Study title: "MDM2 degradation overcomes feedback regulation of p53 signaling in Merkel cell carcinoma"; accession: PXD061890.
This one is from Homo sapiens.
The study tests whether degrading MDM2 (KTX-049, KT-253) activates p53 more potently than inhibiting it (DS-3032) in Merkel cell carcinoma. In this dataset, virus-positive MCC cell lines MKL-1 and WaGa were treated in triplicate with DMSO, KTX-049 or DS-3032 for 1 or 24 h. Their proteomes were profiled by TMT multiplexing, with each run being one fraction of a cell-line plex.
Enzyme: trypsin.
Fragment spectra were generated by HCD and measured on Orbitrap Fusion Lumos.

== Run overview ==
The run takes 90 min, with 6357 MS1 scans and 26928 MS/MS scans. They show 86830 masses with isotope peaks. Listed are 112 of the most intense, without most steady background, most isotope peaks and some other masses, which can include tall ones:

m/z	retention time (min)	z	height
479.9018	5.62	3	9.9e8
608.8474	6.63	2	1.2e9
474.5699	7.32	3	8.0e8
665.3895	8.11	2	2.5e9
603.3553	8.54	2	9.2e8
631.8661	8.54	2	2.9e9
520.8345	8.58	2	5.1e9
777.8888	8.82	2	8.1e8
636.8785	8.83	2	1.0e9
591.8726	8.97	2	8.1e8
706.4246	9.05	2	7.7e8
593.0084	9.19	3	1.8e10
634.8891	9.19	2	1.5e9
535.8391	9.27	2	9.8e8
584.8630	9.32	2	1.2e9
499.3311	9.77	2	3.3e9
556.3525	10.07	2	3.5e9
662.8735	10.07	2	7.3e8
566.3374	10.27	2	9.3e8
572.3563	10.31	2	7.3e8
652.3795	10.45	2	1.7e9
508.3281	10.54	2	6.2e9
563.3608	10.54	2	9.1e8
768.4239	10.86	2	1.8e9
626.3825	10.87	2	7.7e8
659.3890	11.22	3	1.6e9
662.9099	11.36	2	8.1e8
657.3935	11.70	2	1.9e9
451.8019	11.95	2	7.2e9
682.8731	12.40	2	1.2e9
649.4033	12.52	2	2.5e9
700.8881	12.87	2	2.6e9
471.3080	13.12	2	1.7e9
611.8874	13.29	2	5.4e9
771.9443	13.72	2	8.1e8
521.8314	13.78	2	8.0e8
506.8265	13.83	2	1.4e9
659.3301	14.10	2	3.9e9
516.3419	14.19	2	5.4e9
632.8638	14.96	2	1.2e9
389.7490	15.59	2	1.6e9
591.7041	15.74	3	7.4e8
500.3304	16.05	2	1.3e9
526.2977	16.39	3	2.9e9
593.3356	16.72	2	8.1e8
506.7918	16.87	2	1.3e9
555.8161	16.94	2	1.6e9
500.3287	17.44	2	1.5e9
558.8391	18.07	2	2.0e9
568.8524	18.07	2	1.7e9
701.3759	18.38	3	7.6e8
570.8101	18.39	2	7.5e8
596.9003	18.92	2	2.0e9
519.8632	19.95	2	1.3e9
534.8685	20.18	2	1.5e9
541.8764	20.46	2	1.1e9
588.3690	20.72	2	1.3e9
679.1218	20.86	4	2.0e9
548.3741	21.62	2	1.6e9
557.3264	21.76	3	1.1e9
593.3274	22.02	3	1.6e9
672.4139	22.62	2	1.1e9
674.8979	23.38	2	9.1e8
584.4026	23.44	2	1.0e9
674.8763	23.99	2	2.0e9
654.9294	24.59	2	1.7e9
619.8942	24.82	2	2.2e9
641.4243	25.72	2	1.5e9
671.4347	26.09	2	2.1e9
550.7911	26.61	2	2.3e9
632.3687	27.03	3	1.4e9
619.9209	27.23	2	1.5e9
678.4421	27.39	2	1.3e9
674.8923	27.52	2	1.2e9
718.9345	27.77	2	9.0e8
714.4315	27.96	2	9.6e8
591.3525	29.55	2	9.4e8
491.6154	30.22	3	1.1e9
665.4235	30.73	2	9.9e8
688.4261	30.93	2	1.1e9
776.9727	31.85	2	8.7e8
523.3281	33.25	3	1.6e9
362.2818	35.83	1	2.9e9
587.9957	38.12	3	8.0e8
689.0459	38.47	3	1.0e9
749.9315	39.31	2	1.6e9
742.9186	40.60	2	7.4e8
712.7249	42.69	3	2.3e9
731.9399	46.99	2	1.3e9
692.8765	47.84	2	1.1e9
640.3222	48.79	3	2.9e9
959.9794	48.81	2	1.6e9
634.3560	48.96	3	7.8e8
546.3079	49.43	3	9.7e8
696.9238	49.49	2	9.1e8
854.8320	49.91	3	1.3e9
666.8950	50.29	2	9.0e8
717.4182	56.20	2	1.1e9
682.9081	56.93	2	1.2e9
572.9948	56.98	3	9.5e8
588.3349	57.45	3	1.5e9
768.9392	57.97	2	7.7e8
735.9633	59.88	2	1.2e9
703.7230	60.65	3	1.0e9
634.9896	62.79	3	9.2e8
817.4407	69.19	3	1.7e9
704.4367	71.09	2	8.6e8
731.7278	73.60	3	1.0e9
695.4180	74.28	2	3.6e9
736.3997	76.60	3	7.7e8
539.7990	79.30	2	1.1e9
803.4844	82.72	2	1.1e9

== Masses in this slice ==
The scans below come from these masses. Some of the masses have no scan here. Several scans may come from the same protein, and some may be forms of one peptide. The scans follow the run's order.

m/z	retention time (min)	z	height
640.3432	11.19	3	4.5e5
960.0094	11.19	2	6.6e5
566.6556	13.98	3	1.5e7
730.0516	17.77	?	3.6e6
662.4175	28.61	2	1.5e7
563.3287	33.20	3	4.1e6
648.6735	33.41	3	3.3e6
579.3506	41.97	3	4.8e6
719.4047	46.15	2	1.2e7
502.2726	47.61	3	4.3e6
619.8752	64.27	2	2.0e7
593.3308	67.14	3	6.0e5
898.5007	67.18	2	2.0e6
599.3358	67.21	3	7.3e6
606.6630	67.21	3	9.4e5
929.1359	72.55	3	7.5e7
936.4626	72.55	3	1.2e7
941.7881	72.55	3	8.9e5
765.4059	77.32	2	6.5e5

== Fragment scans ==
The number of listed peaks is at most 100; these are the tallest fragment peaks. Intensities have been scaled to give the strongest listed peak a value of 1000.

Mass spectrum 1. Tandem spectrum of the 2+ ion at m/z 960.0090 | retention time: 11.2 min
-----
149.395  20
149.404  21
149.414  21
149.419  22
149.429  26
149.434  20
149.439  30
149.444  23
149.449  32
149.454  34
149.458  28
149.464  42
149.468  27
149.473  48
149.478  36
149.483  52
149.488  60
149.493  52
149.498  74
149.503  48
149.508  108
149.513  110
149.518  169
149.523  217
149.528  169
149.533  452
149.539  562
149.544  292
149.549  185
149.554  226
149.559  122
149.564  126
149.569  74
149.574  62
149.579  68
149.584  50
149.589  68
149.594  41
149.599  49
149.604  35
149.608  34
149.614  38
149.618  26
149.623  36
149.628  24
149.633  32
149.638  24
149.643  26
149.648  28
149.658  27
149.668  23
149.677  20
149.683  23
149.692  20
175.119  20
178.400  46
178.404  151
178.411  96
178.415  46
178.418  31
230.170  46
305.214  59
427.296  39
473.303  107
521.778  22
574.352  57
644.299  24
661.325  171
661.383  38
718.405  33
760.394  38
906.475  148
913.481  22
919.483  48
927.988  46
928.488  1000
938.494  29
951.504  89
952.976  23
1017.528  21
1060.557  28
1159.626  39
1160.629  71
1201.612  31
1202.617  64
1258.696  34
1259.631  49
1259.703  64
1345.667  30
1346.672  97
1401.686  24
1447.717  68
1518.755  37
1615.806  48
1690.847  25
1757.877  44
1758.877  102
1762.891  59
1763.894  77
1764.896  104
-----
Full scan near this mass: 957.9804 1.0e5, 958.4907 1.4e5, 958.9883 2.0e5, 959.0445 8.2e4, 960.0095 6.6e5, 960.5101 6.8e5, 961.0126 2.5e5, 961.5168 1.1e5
Proposed peptide: (tmtpro)-PATSGPSSAVVPNTSSR
Certainty: very likely, 85%
Not ruled out: something unlisted - long shot, 15%
Protein: Inositol hexakisphosphate and diphosphoinositol-pentakisphosphate kinase 2 (PPIP5K2, O43314)
Annotation:
175.119 y1
305.214 intact tag
473.303 b2
574.352 b3
644.299 y6-NH3
661.325 y6
661.383 b4
718.405 b5
760.394 y7
913.481 y9-NH3
951.504 prec-NH3++
1017.528 y10
1060.557 b9
1159.626 b10
1201.612 y12
1258.696 b11
1345.667 y14

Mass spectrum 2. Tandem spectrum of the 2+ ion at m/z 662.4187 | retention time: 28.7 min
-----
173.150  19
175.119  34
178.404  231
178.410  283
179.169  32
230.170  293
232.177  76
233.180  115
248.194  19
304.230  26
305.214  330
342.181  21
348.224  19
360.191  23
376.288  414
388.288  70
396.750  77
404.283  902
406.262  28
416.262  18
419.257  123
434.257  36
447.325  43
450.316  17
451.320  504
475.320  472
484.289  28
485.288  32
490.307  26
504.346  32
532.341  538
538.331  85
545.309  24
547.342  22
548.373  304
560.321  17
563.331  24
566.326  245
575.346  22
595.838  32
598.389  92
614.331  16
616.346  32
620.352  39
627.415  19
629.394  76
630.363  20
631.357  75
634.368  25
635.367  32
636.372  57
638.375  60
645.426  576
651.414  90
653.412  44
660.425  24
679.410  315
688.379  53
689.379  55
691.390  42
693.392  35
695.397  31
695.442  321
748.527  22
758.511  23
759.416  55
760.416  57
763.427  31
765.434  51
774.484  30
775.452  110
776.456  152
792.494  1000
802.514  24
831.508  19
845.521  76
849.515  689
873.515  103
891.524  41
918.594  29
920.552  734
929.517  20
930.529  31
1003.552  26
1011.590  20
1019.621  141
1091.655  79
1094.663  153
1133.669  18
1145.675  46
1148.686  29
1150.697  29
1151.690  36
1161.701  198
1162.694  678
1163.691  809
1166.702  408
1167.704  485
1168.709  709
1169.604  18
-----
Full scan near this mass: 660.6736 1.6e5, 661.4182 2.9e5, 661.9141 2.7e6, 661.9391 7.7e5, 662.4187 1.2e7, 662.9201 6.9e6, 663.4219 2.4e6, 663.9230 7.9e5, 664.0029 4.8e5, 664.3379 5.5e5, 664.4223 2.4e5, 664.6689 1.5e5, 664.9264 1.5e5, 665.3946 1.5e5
Proposed peptide: (tmtpro)-VAGPPFK(tmtpro)
Certainty: near certain, 99%
Protein: Mediator of RNA polymerase II transcription subunit 14 (MED14, O60244)
Annotation:
305.214 intact tag
342.181 PPF internal
376.288 a1
396.750 y4++
404.283 b1
447.325 a2
451.320 y1
475.320 b2
504.346 a3
532.341 b3
598.389 y2
629.394 b4
653.412 prec-H2O++
695.442 y3
774.484 y4-H2O
792.494 y4
845.521 a6
849.515 y5
873.515 b6
920.552 y6

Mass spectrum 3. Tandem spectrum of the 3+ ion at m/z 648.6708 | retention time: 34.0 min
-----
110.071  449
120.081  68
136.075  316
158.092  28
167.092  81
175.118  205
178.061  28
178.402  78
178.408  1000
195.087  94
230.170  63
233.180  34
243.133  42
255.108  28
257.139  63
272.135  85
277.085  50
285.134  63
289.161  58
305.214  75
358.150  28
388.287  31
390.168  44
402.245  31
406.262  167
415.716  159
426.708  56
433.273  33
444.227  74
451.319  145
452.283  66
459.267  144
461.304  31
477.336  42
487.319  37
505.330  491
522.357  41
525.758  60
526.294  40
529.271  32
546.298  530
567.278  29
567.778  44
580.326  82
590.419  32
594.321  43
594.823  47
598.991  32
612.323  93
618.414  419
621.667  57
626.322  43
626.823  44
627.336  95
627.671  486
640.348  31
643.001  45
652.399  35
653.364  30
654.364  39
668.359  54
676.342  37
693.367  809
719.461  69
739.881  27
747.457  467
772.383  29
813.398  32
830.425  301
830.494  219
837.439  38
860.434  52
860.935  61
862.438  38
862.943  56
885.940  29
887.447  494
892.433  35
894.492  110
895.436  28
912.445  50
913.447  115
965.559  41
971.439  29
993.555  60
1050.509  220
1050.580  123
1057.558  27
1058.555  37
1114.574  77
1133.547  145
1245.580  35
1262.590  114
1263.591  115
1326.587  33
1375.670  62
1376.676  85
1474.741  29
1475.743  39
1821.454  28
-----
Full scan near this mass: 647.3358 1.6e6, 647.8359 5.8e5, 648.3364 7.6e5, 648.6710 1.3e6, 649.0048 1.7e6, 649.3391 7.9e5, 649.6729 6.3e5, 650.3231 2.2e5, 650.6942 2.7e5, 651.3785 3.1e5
Proposed peptide: (tmtpro)-TVLEM(ox)YGHFSGINR
Certainty: near certain, 99%
Protein: Inositol hexakisphosphate and diphosphoinositol-pentakisphosphate kinase 2 (PPIP5K2, O43314)
Annotation:
110.071 immonium H
120.081 immonium F
136.075 immonium Y
158.092 y1-NH3
167.092 GH-CO internal
175.118 y1
195.087 GH internal
243.133 LE internal
257.139 HF-CO internal
272.135 y2-NH3
277.085 EM(ox) internal
285.134 HF internal
289.161 y2
305.214 intact tag
358.150 YGH internal
390.168 LEM(ox) internal
402.245 y3
406.262 b1
415.716 y7++
444.227 y8++
459.267 y4
477.336 a2
487.319 b2-H2O
505.330 b2
525.758 y9++
529.271 y5-NH3
546.298 y5
590.419 a3
618.414 b3
626.322 b8++
626.823 b8++ isotope
627.336 prec-CH4SO+++
676.342 y6-NH3
693.367 y6
719.461 a4
747.457 b4
813.398 y7-NH3
830.425 y7
830.494 b5-CH4SO
887.447 y8
894.492 b5
993.555 b6-CH4SO
1050.509 y9
1050.580 b7-CH4SO
1057.558 b6
1114.574 b7
1133.547 y10-CH4SO
1262.590 y11-CH4SO
1263.591 y11-CH4SO isotope
1326.587 y11
1375.670 y12-CH4SO
1376.676 y12-CH4SO isotope
1474.741 y13-CH4SO
1475.743 y13-CH4SO isotope

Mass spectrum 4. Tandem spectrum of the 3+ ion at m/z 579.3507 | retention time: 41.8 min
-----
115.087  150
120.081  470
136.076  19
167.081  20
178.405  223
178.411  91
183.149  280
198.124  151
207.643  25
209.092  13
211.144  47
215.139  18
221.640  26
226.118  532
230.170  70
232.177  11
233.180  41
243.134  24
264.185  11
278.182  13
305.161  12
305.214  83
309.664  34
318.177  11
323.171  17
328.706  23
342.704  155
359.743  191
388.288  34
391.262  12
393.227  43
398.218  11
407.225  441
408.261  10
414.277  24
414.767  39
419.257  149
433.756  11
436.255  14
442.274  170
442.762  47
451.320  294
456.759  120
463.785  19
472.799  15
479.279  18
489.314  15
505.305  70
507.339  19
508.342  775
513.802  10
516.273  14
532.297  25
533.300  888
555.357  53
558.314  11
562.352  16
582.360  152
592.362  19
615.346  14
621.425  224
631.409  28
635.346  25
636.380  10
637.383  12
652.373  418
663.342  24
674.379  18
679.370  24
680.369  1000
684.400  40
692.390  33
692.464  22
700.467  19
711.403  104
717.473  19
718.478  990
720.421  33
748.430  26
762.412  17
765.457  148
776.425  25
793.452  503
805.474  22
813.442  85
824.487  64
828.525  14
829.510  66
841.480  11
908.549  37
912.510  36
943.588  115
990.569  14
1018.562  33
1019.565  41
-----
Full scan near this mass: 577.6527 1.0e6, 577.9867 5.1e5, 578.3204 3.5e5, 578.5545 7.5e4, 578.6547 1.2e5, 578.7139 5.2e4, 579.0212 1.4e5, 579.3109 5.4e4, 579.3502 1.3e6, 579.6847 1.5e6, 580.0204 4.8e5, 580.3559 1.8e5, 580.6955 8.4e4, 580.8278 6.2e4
Proposed peptide: (tmtpro)-NNFIPQPIGK(tmtpro)
Certainty: near certain, 99%
Protein: E3 ubiquitin-protein ligase UBR5 (UBR5, O95071)
Annotation:
120.081 immonium F
183.149 IP-CO internal
198.124 PQ-CO internal
211.144 IP internal
226.118 PQ internal
305.214 intact tag
323.171 PQP internal
359.743 y4++
391.262 a1
419.257 b1
436.255 IPQP internal
451.320 y1
463.785 y6-NH3++
505.305 a2
508.342 y2
516.273 b2-NH3
533.300 b2
621.425 y3
652.373 a3
663.342 b3-NH3
680.369 b3
700.467 y4-H2O
718.478 y4
765.457 a4
776.425 b4-NH3
793.452 b4
829.510 y5-NH3
943.588 y6
990.569 a6
1018.562 b6
1019.565 b6 isotope

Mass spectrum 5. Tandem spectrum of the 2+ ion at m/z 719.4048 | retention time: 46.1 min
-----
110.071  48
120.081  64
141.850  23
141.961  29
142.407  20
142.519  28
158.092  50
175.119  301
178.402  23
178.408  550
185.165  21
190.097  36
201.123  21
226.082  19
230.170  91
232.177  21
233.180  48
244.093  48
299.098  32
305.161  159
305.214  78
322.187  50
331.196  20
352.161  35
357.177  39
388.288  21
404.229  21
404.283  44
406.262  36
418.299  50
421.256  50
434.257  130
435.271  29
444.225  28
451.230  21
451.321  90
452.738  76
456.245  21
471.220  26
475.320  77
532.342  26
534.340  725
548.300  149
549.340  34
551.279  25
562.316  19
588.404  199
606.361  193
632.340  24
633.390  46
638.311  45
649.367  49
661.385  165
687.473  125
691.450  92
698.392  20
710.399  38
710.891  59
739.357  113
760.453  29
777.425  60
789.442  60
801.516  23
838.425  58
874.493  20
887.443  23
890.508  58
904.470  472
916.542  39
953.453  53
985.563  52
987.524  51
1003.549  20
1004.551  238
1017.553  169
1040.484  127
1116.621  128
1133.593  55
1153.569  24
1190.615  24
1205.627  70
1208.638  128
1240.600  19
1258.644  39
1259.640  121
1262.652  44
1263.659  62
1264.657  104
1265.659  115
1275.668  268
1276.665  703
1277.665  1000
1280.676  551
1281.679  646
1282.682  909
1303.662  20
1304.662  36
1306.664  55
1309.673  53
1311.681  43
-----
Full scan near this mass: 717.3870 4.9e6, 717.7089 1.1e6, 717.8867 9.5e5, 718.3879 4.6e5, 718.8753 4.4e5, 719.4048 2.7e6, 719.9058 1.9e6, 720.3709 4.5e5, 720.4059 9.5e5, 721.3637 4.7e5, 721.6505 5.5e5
Proposed peptide: (tmtpro)-ENIQDLVFR
Certainty: near certain, 99%
Protein: Mediator of RNA polymerase II transcription subunit 14 (MED14, O60244)
Annotation:
120.081 immonium F
158.092 y1-NH3
175.119 y1
305.161 y2-NH3
305.214 intact tag
322.187 y2
357.177 IQD internal
404.229 y3-NH3
406.262 a1
421.256 y3
434.257 b1
456.245 QDLV internal
471.220 NIQD internal
534.340 y4
548.300 b2
632.340 y5-NH3
633.390 a3
649.367 y5
661.385 b3
710.399 prec-H2O++
710.891 prec-NH3++
777.425 y6
789.442 b4
887.443 b5-NH3
890.508 y7
904.470 b5
987.524 y8-NH3
1004.551 y8
1017.553 b6
1116.621 b7
Apparently also in the isolation window: (tmtpro)-VALVNDSLSDVTSTTSSR, charge 3, m/z 719.38; its peaks: b2 475.320, y5 551.279, b3 588.404, y6 638.311, b4 687.473, y7 739.357, b5 801.516, y8 838.425, b6 916.542, y9 953.453, y10 1040.484, y11 1153.569, y12 1240.600

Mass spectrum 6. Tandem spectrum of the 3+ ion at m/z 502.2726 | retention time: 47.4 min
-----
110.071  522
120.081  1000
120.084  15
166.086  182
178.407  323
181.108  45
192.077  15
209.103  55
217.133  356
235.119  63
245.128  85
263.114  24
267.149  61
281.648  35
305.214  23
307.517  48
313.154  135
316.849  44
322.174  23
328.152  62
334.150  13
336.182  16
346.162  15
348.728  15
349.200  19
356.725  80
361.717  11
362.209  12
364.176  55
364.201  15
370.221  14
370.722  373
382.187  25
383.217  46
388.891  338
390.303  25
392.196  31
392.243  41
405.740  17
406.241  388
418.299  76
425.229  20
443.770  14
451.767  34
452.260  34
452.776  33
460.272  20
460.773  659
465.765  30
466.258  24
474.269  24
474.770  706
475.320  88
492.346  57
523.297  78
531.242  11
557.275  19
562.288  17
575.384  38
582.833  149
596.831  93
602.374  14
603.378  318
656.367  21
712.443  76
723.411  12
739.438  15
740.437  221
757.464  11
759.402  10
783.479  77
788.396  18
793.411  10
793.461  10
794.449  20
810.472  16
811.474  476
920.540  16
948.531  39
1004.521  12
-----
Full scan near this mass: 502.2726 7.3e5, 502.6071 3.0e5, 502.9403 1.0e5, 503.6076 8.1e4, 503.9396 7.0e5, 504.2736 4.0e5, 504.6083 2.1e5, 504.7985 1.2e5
Proposed peptide: (tmtpro)-LGQHAHPFFF
Certainty: near certain, 99%
Protein: Beta-arrestin-2 (ARRB2, P32121)
Annotation:
110.071 immonium H
120.081 immonium F
166.086 y1
181.108 HA-CO internal
209.103 HA internal
217.133 PF-CO internal
235.119 HP internal
245.128 PF internal
305.214 intact tag
313.154 y2
346.162 HAH internal
361.717 b4-H2O++
362.209 b4-NH3++
370.722 b4++
382.187 HPF internal
390.303 a1
392.196 PFF internal
406.241 b5++
418.299 b1
465.765 b6-H2O++
466.258 b6-NH3++
474.770 b6++
475.320 b2
523.297 b7++
557.275 y4
575.384 a3
596.831 b8++
603.378 b3
712.443 a4
723.411 b4-NH3
740.437 b4
783.479 a5
793.461 b5-H2O
794.449 b5-NH3
811.474 b5
920.540 a6
948.531 b6

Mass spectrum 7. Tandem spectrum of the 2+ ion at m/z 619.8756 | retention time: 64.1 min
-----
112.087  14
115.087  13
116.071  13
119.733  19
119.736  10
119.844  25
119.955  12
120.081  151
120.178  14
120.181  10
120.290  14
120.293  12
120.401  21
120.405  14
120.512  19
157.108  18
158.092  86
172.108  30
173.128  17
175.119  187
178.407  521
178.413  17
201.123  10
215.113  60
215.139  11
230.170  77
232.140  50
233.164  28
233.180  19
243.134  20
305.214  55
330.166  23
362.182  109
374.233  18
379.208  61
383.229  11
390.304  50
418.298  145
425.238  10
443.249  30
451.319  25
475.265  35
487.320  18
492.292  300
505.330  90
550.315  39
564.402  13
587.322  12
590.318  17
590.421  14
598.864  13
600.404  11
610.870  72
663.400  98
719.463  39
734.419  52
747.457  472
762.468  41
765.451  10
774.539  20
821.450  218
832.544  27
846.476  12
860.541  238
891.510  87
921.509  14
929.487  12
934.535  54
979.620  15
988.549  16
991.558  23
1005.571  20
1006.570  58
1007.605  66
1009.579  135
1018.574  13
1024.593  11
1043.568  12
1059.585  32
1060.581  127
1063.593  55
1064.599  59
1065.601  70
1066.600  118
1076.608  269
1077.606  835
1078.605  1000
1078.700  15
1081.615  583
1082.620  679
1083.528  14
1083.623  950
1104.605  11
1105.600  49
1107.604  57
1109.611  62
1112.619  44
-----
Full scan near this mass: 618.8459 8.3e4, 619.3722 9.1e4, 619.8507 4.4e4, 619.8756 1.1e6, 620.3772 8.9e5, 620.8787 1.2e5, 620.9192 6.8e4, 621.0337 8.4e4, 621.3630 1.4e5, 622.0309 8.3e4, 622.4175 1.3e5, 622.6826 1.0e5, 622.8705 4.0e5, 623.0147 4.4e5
Proposed peptide: (tmtpro)-LSLELFGR
Certainty: near certain, 99%
Protein: E3 ubiquitin-protein ligase UBR5 (UBR5, O95071)
Annotation:
112.087 immonium R-NH3
120.081 immonium F
157.108 y1-H2O
158.092 y1-NH3
175.119 y1
215.113 y2-NH3
232.140 y2
305.214 intact tag
330.166 SLE internal
362.182 y3-NH3
379.208 y3
390.304 a1
418.298 b1
443.249 SLEL internal
475.265 y4-NH3
487.320 b2-H2O
492.292 y4
505.330 b2
590.421 a3
600.404 b3-H2O
610.870 prec-H2O++
719.463 a4
734.419 y6
747.457 b4
821.450 y7
832.544 a5
860.541 b5
979.620 a6
1007.605 b6

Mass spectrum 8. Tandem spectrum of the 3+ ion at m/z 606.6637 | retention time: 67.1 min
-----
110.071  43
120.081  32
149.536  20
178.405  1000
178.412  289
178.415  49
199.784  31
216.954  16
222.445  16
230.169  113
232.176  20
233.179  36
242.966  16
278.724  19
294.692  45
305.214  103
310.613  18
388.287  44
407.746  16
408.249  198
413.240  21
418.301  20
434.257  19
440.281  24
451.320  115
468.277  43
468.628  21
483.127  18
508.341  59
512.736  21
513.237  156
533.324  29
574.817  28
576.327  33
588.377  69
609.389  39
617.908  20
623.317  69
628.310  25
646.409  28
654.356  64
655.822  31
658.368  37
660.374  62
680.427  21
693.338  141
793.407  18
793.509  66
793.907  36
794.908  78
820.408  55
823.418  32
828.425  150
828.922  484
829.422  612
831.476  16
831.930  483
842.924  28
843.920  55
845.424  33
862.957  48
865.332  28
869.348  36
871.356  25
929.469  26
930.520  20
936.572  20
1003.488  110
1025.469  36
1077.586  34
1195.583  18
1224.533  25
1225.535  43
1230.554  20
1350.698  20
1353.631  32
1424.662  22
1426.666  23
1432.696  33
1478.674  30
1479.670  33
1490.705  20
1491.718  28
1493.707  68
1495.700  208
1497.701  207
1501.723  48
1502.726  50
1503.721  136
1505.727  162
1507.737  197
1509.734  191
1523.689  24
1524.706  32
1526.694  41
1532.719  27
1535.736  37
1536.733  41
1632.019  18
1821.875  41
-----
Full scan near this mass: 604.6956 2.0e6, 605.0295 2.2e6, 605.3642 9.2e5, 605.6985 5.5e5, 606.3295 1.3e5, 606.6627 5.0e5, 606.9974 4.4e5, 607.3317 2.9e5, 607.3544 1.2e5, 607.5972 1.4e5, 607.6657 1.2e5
Proposed peptide: (tmtpro)-YC(cam)IFDLATGK(tmtpro) with a sodium ion in place of a proton (+21.982 Da); the site is not settled
Certainty: toss-up, 40%
Not ruled out: something unlisted - toss-up, 60%
Protein: E3 ubiquitin-protein ligase UBR5 (UBR5, O95071), if the peptide is right
Annotation:
120.081 immonium F
305.214 intact tag
440.281 a1
451.320 y1
468.277 b1
508.341 y2
609.389 y3
628.310 b2
680.427 y4
793.509 y5
930.520 y6
1025.469 b5
1077.586 y7
1350.698 y9

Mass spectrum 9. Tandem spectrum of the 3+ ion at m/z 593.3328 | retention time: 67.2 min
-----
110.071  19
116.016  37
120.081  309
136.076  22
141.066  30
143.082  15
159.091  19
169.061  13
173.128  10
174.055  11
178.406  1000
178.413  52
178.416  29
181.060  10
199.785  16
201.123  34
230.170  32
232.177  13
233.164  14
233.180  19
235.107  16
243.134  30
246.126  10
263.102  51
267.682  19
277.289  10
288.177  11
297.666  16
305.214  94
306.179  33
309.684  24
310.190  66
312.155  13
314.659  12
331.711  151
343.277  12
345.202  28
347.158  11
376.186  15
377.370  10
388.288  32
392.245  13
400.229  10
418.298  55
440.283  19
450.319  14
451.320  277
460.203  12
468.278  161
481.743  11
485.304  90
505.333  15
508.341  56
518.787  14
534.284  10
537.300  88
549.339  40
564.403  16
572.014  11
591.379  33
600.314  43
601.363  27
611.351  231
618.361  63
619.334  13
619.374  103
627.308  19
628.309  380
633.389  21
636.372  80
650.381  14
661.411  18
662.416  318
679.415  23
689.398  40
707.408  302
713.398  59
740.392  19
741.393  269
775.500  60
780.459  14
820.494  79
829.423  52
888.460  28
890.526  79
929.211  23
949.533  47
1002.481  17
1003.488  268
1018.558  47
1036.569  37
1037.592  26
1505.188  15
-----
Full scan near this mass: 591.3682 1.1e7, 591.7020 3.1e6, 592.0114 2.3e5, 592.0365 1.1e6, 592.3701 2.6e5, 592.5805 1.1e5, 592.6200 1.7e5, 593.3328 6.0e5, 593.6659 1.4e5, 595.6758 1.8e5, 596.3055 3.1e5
Proposed peptide: (tmtpro)-YC(cam)IFDLAT(-h2o)GK(tmtpro)
Certainty: very likely, 90%
Protein: E3 ubiquitin-protein ligase UBR5 (UBR5, O95071)
Annotation:
120.081 immonium F
136.076 immonium Y
141.066 T(-h2o)G internal
235.107 FD-CO internal
263.102 FD internal
305.214 intact tag
331.711 y4++
376.186 IFD internal
440.283 a1
451.320 y1
468.278 b1
508.341 y2
591.379 y3
600.314 a2
628.309 b2
662.416 y4
713.398 a3
741.393 b3
775.500 y5
888.460 b4
890.526 y6
1003.488 b5
1037.592 y7

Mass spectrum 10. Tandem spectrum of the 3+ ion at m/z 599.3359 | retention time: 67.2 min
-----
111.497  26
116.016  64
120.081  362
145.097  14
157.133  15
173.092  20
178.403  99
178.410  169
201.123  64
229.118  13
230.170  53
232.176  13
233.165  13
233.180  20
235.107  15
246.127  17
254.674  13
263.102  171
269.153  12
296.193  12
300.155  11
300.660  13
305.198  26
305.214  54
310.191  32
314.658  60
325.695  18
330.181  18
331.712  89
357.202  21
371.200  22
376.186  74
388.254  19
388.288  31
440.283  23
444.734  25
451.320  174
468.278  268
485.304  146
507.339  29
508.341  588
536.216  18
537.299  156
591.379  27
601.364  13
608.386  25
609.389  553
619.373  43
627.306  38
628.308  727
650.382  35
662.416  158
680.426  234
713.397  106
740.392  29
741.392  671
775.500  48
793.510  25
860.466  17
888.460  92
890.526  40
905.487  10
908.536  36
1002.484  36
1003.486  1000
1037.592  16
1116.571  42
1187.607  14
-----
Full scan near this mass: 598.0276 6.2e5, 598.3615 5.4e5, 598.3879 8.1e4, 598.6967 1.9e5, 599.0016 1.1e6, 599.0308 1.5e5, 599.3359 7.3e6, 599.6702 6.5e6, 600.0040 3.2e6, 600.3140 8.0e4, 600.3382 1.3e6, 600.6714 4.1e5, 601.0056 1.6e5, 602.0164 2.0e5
Compared with scan 9, the neutral mass is about 18.01 Da heavier. The peaks in common include that scan's b1, b2, b3, b4, b5, y1 and y2. Moved by the same mass: that scan's y3 to 609.389, y4 to 680.426, y5 to 793.510, y6 to 908.536.
Proposed peptide: (tmtpro)-YC(cam)IFDLATGK(tmtpro)
Certainty: near certain, 99%
Protein: E3 ubiquitin-protein ligase UBR5 (UBR5, O95071)
Annotation:
120.081 immonium F
145.097 AT-CO internal
173.092 AT internal
201.123 DL-CO internal
229.118 DL internal
235.107 FD-CO internal
254.674 y2++
263.102 FD internal
296.193 y3-H2O++
300.155 DLA internal
305.198 y3++
305.214 intact tag
331.712 y4-H2O++
376.186 IFD internal
388.254 y5-H2O++
440.283 a1
451.320 y1
468.278 b1
508.341 y2
536.216 C(cam)IFD internal
591.379 y3-H2O
609.389 y3
628.308 b2
662.416 y4-H2O
680.426 y4
713.397 a3
741.392 b3
775.500 y5-H2O
793.510 y5
860.466 a4
888.460 b4
890.526 y6-H2O
908.536 y6
1003.486 b5
1037.592 y7-H2O
1116.571 b6
1187.607 b7

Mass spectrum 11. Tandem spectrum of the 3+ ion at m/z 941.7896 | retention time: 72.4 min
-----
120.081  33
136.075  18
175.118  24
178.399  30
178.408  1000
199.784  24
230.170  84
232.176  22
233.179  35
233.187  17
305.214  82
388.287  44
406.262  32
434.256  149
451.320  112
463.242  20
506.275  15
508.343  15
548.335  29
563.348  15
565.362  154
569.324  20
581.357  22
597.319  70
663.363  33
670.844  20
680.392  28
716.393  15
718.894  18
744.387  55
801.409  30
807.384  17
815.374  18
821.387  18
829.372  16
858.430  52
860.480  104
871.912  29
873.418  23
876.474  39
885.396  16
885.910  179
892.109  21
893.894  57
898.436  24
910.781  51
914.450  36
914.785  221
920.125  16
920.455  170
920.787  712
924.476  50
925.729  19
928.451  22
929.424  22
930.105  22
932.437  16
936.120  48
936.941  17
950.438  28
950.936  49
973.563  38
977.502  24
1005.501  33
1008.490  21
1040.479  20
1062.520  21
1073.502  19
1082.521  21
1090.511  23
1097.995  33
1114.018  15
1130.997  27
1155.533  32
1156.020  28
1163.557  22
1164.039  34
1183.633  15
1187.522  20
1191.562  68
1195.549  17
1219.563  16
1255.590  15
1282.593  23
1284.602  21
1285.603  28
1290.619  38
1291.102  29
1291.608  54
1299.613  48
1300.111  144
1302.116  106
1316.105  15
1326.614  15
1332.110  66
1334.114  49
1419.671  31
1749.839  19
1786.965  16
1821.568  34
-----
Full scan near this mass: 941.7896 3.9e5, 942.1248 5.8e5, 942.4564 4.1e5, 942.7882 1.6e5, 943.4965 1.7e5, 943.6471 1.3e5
Proposed peptide: (tmtpro)-EYFGGFGEVESIELPM(ox)DNK(tmtpro) + a potassium ion in place of a proton (+37.956 Da) (site open)
Certainty: very likely, 90%
Protein: Heterogeneous nuclear ribonucleoprotein D0 (HNRNPD, Q14103)
Annotation:
120.081 immonium F
136.075 immonium Y
305.214 intact tag
406.262 a1
434.256 b1
451.320 y1
548.335 y2-NH3
565.362 y2
569.324 a2
597.319 b2
663.363 y3-NH3
680.392 y3
716.393 a3
744.387 b3
801.409 b4
858.430 b5
860.480 y5-CH4SO
920.455 prec-CH4SO+++
924.476 y5
973.563 y6-CH4SO
977.502 a6
1005.501 b6
1008.490 y16-CH4SO++
1040.479 y16++
1062.520 b7
1114.018 y17++
1163.557 y18-CH4SO++
1191.562 b8
1195.549 y18++

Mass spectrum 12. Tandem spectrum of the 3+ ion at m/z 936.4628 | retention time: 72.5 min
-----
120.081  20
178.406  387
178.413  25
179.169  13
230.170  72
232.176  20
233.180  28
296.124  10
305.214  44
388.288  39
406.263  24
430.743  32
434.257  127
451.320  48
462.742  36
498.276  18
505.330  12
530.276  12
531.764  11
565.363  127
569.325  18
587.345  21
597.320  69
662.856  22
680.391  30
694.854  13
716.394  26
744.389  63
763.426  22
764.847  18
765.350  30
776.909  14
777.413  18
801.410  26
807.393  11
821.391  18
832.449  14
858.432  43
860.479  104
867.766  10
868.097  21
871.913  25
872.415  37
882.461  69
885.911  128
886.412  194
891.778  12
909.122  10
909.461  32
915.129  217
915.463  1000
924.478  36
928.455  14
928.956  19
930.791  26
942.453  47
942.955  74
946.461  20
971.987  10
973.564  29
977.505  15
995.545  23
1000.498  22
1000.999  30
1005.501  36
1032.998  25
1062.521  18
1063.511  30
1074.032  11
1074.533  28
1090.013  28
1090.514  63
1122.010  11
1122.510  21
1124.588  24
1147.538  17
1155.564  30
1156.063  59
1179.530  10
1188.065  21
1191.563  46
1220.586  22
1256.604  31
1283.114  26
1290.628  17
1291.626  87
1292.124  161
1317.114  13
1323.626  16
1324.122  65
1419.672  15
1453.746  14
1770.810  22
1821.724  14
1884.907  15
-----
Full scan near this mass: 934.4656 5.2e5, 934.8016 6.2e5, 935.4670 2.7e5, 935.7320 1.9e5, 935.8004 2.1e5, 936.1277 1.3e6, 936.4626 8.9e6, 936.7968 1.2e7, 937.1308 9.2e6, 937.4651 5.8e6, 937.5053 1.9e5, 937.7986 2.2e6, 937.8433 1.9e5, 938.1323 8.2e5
Proposed peptide: no peptide assigned

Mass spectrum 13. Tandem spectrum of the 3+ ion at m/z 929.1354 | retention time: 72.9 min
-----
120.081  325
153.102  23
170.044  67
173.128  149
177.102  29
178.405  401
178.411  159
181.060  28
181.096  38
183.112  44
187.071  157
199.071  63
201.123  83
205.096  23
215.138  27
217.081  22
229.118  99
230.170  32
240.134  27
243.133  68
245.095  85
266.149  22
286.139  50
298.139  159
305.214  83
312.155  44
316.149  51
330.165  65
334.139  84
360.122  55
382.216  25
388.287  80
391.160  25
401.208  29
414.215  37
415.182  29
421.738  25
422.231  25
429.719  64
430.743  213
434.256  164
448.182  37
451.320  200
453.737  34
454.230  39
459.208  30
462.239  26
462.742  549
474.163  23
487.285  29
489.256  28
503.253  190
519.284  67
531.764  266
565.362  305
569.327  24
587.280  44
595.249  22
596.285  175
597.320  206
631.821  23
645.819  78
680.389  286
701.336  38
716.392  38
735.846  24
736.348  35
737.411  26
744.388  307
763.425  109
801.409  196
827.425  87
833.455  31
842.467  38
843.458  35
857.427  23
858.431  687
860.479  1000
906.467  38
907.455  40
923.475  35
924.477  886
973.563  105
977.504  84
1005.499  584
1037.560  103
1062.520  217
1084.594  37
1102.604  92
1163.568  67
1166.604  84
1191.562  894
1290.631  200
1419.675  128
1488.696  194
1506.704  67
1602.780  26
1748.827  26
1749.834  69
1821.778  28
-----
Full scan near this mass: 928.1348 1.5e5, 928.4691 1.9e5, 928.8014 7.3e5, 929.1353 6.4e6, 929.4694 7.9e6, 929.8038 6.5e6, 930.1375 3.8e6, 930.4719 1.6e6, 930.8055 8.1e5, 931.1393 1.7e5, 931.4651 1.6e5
Relative to scan 11, this peptide measures about 37.96 Da lighter. Recurring here: that scan's b5, b6, b7, b8, y1, y2, y3 and y5.
Proposed peptide: (tmtpro)-EYFGGFGEVESIELPM(ox)DNK(tmtpro)
Certainty: near certain, 99%
Protein: Heterogeneous nuclear ribonucleoprotein D0 (HNRNPD, Q14103)
Annotation:
120.081 immonium F
173.128 SI-CO internal
177.102 FG-CO internal
183.112 SI-H2O internal
187.071 GE internal
199.071 ES-H2O internal
201.123 SI internal
205.096 FG internal
215.138 IE-CO internal
217.081 ES internal
229.118 EV internal
243.133 IE internal
245.095 PM(ox) internal
286.139 GEV internal
298.139 VES-H2O internal
305.214 intact tag
312.155 ESI-H2O internal
316.149 VES internal
330.165 ESI internal
334.139 FGE internal
360.122 PM(ox)D internal
382.216 y4-CH4SO++
391.160 GFGE internal
414.215 y4++
415.182 GEVE internal
430.743 y5-CH4SO++
434.256 b1
451.320 y1
453.737 y5-H2O++
454.230 y5-NH3++
459.208 ESIE internal
462.742 y5++
474.163 PM(ox)DN internal
487.285 y6-CH4SO++
519.284 y6++
565.362 y2
569.327 a2
597.320 b2
680.389 y3
716.392 a3
744.388 b3
763.425 y4-CH4SO
801.409 b4
827.425 y4
858.431 b5
860.479 y5-CH4SO
906.467 y5-H2O
907.455 y5-NH3
924.477 y5
973.563 y6-CH4SO
977.504 a6
1005.499 b6
1037.560 y6
1062.520 b7
1102.604 y7-CH4SO
1163.568 a8
1166.604 y7
1191.562 b8
1290.631 b9
1419.675 b10
1488.696 b11-H2O
1506.704 b11
1748.827 b13

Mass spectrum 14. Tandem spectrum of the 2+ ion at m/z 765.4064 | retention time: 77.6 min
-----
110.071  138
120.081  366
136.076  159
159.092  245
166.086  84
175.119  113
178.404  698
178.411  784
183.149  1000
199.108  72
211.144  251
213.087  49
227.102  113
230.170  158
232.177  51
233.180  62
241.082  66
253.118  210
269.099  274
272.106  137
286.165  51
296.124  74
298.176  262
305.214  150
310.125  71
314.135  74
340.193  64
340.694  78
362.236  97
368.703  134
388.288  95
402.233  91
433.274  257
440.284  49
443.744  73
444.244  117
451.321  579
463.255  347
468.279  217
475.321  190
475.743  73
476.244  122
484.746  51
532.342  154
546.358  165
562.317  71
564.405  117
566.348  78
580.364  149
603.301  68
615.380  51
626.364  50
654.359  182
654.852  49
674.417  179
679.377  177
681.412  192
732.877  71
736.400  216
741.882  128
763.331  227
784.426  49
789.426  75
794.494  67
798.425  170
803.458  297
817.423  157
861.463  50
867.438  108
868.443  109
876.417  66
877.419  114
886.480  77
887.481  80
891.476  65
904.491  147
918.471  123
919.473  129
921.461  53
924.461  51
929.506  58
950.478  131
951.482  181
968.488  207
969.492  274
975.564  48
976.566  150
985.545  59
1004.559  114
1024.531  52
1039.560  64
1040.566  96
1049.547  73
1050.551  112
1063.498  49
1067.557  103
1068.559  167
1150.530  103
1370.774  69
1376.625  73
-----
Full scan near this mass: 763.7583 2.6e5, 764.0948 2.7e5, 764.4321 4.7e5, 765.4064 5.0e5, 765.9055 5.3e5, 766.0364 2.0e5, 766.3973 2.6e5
Proposed peptide: (tmtpro)-GIGM(ox)GMTVPISF
Certainty: near certain, 99%
Protein: Heme-binding protein 1 (HEBP1, Q9NRV9)
Annotation:
120.081 immonium F
166.086 y1
253.118 y2
305.214 intact tag
362.236 b1
463.255 y4
475.321 b2
532.342 b3
615.380 b4-CH4SO
679.377 b4
736.400 b5
867.438 b6
868.443 b6 isotope
904.491 b7-CH4SO
950.478 b7-H2O
968.488 b7
1039.560 a8
1049.547 b8-H2O
1067.557 b8

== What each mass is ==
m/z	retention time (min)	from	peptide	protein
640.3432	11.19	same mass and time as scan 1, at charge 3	(tmtpro)-PATSGPSSAVVPNTSSR	PPIP5K2
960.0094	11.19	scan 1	(tmtpro)-PATSGPSSAVVPNTSSR	PPIP5K2
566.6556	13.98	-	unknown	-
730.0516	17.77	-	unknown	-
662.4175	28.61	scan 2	(tmtpro)-VAGPPFK(tmtpro)	MED14
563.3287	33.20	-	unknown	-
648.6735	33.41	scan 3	(tmtpro)-TVLEM(ox)YGHFSGINR	PPIP5K2
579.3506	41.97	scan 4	(tmtpro)-NNFIPQPIGK(tmtpro)	UBR5
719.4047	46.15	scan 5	(tmtpro)-ENIQDLVFR	MED14
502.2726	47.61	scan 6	(tmtpro)-LGQHAHPFFF	ARRB2
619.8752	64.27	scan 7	(tmtpro)-LSLELFGR	UBR5
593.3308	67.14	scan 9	(tmtpro)-YC(cam)IFDLAT(-h2o)GK(tmtpro)	UBR5
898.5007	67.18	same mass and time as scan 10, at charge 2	(tmtpro)-YC(cam)IFDLATGK(tmtpro)	UBR5
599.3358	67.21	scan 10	(tmtpro)-YC(cam)IFDLATGK(tmtpro)	UBR5
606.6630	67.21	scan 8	(tmtpro)-YC(cam)IFDLATGK(tmtpro) with a sodium ion in place of a proton (+21.982 Da); the site is not settled (only a guess)	UBR5, if the peptide is right
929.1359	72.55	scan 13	(tmtpro)-EYFGGFGEVESIELPM(ox)DNK(tmtpro)	HNRNPD
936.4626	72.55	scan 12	unknown	-
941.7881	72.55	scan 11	(tmtpro)-EYFGGFGEVESIELPM(ox)DNK(tmtpro) plus a potassium ion in place of a proton (+37.956 Da), site not determined	HNRNPD
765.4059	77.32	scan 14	(tmtpro)-GIGM(ox)GMTVPISF	HEBP1

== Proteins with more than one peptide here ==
- Scans 1 and 3: 2 peptides of Inositol hexakisphosphate and diphosphoinositol-pentakisphosphate kinase 2 (PPIP5K2, O43314). These scans cover residues 464-477 and 1206-1222 of its 1243 residues.
- Scans 2 and 5: 2 peptides of Mediator of RNA polymerase II transcription subunit 14 (MED14, O60244). These scans cover residues 593-601 and 1289-1295 of its 1454 residues.
- Scans 4, 7, 9 and 10: 3 peptides of E3 ubiquitin-protein ligase UBR5 (UBR5, O95071). These scans cover residues 768-777, 1450-1459 and 2191-2198 of its 2799 residues. Scan 8 may belong here too.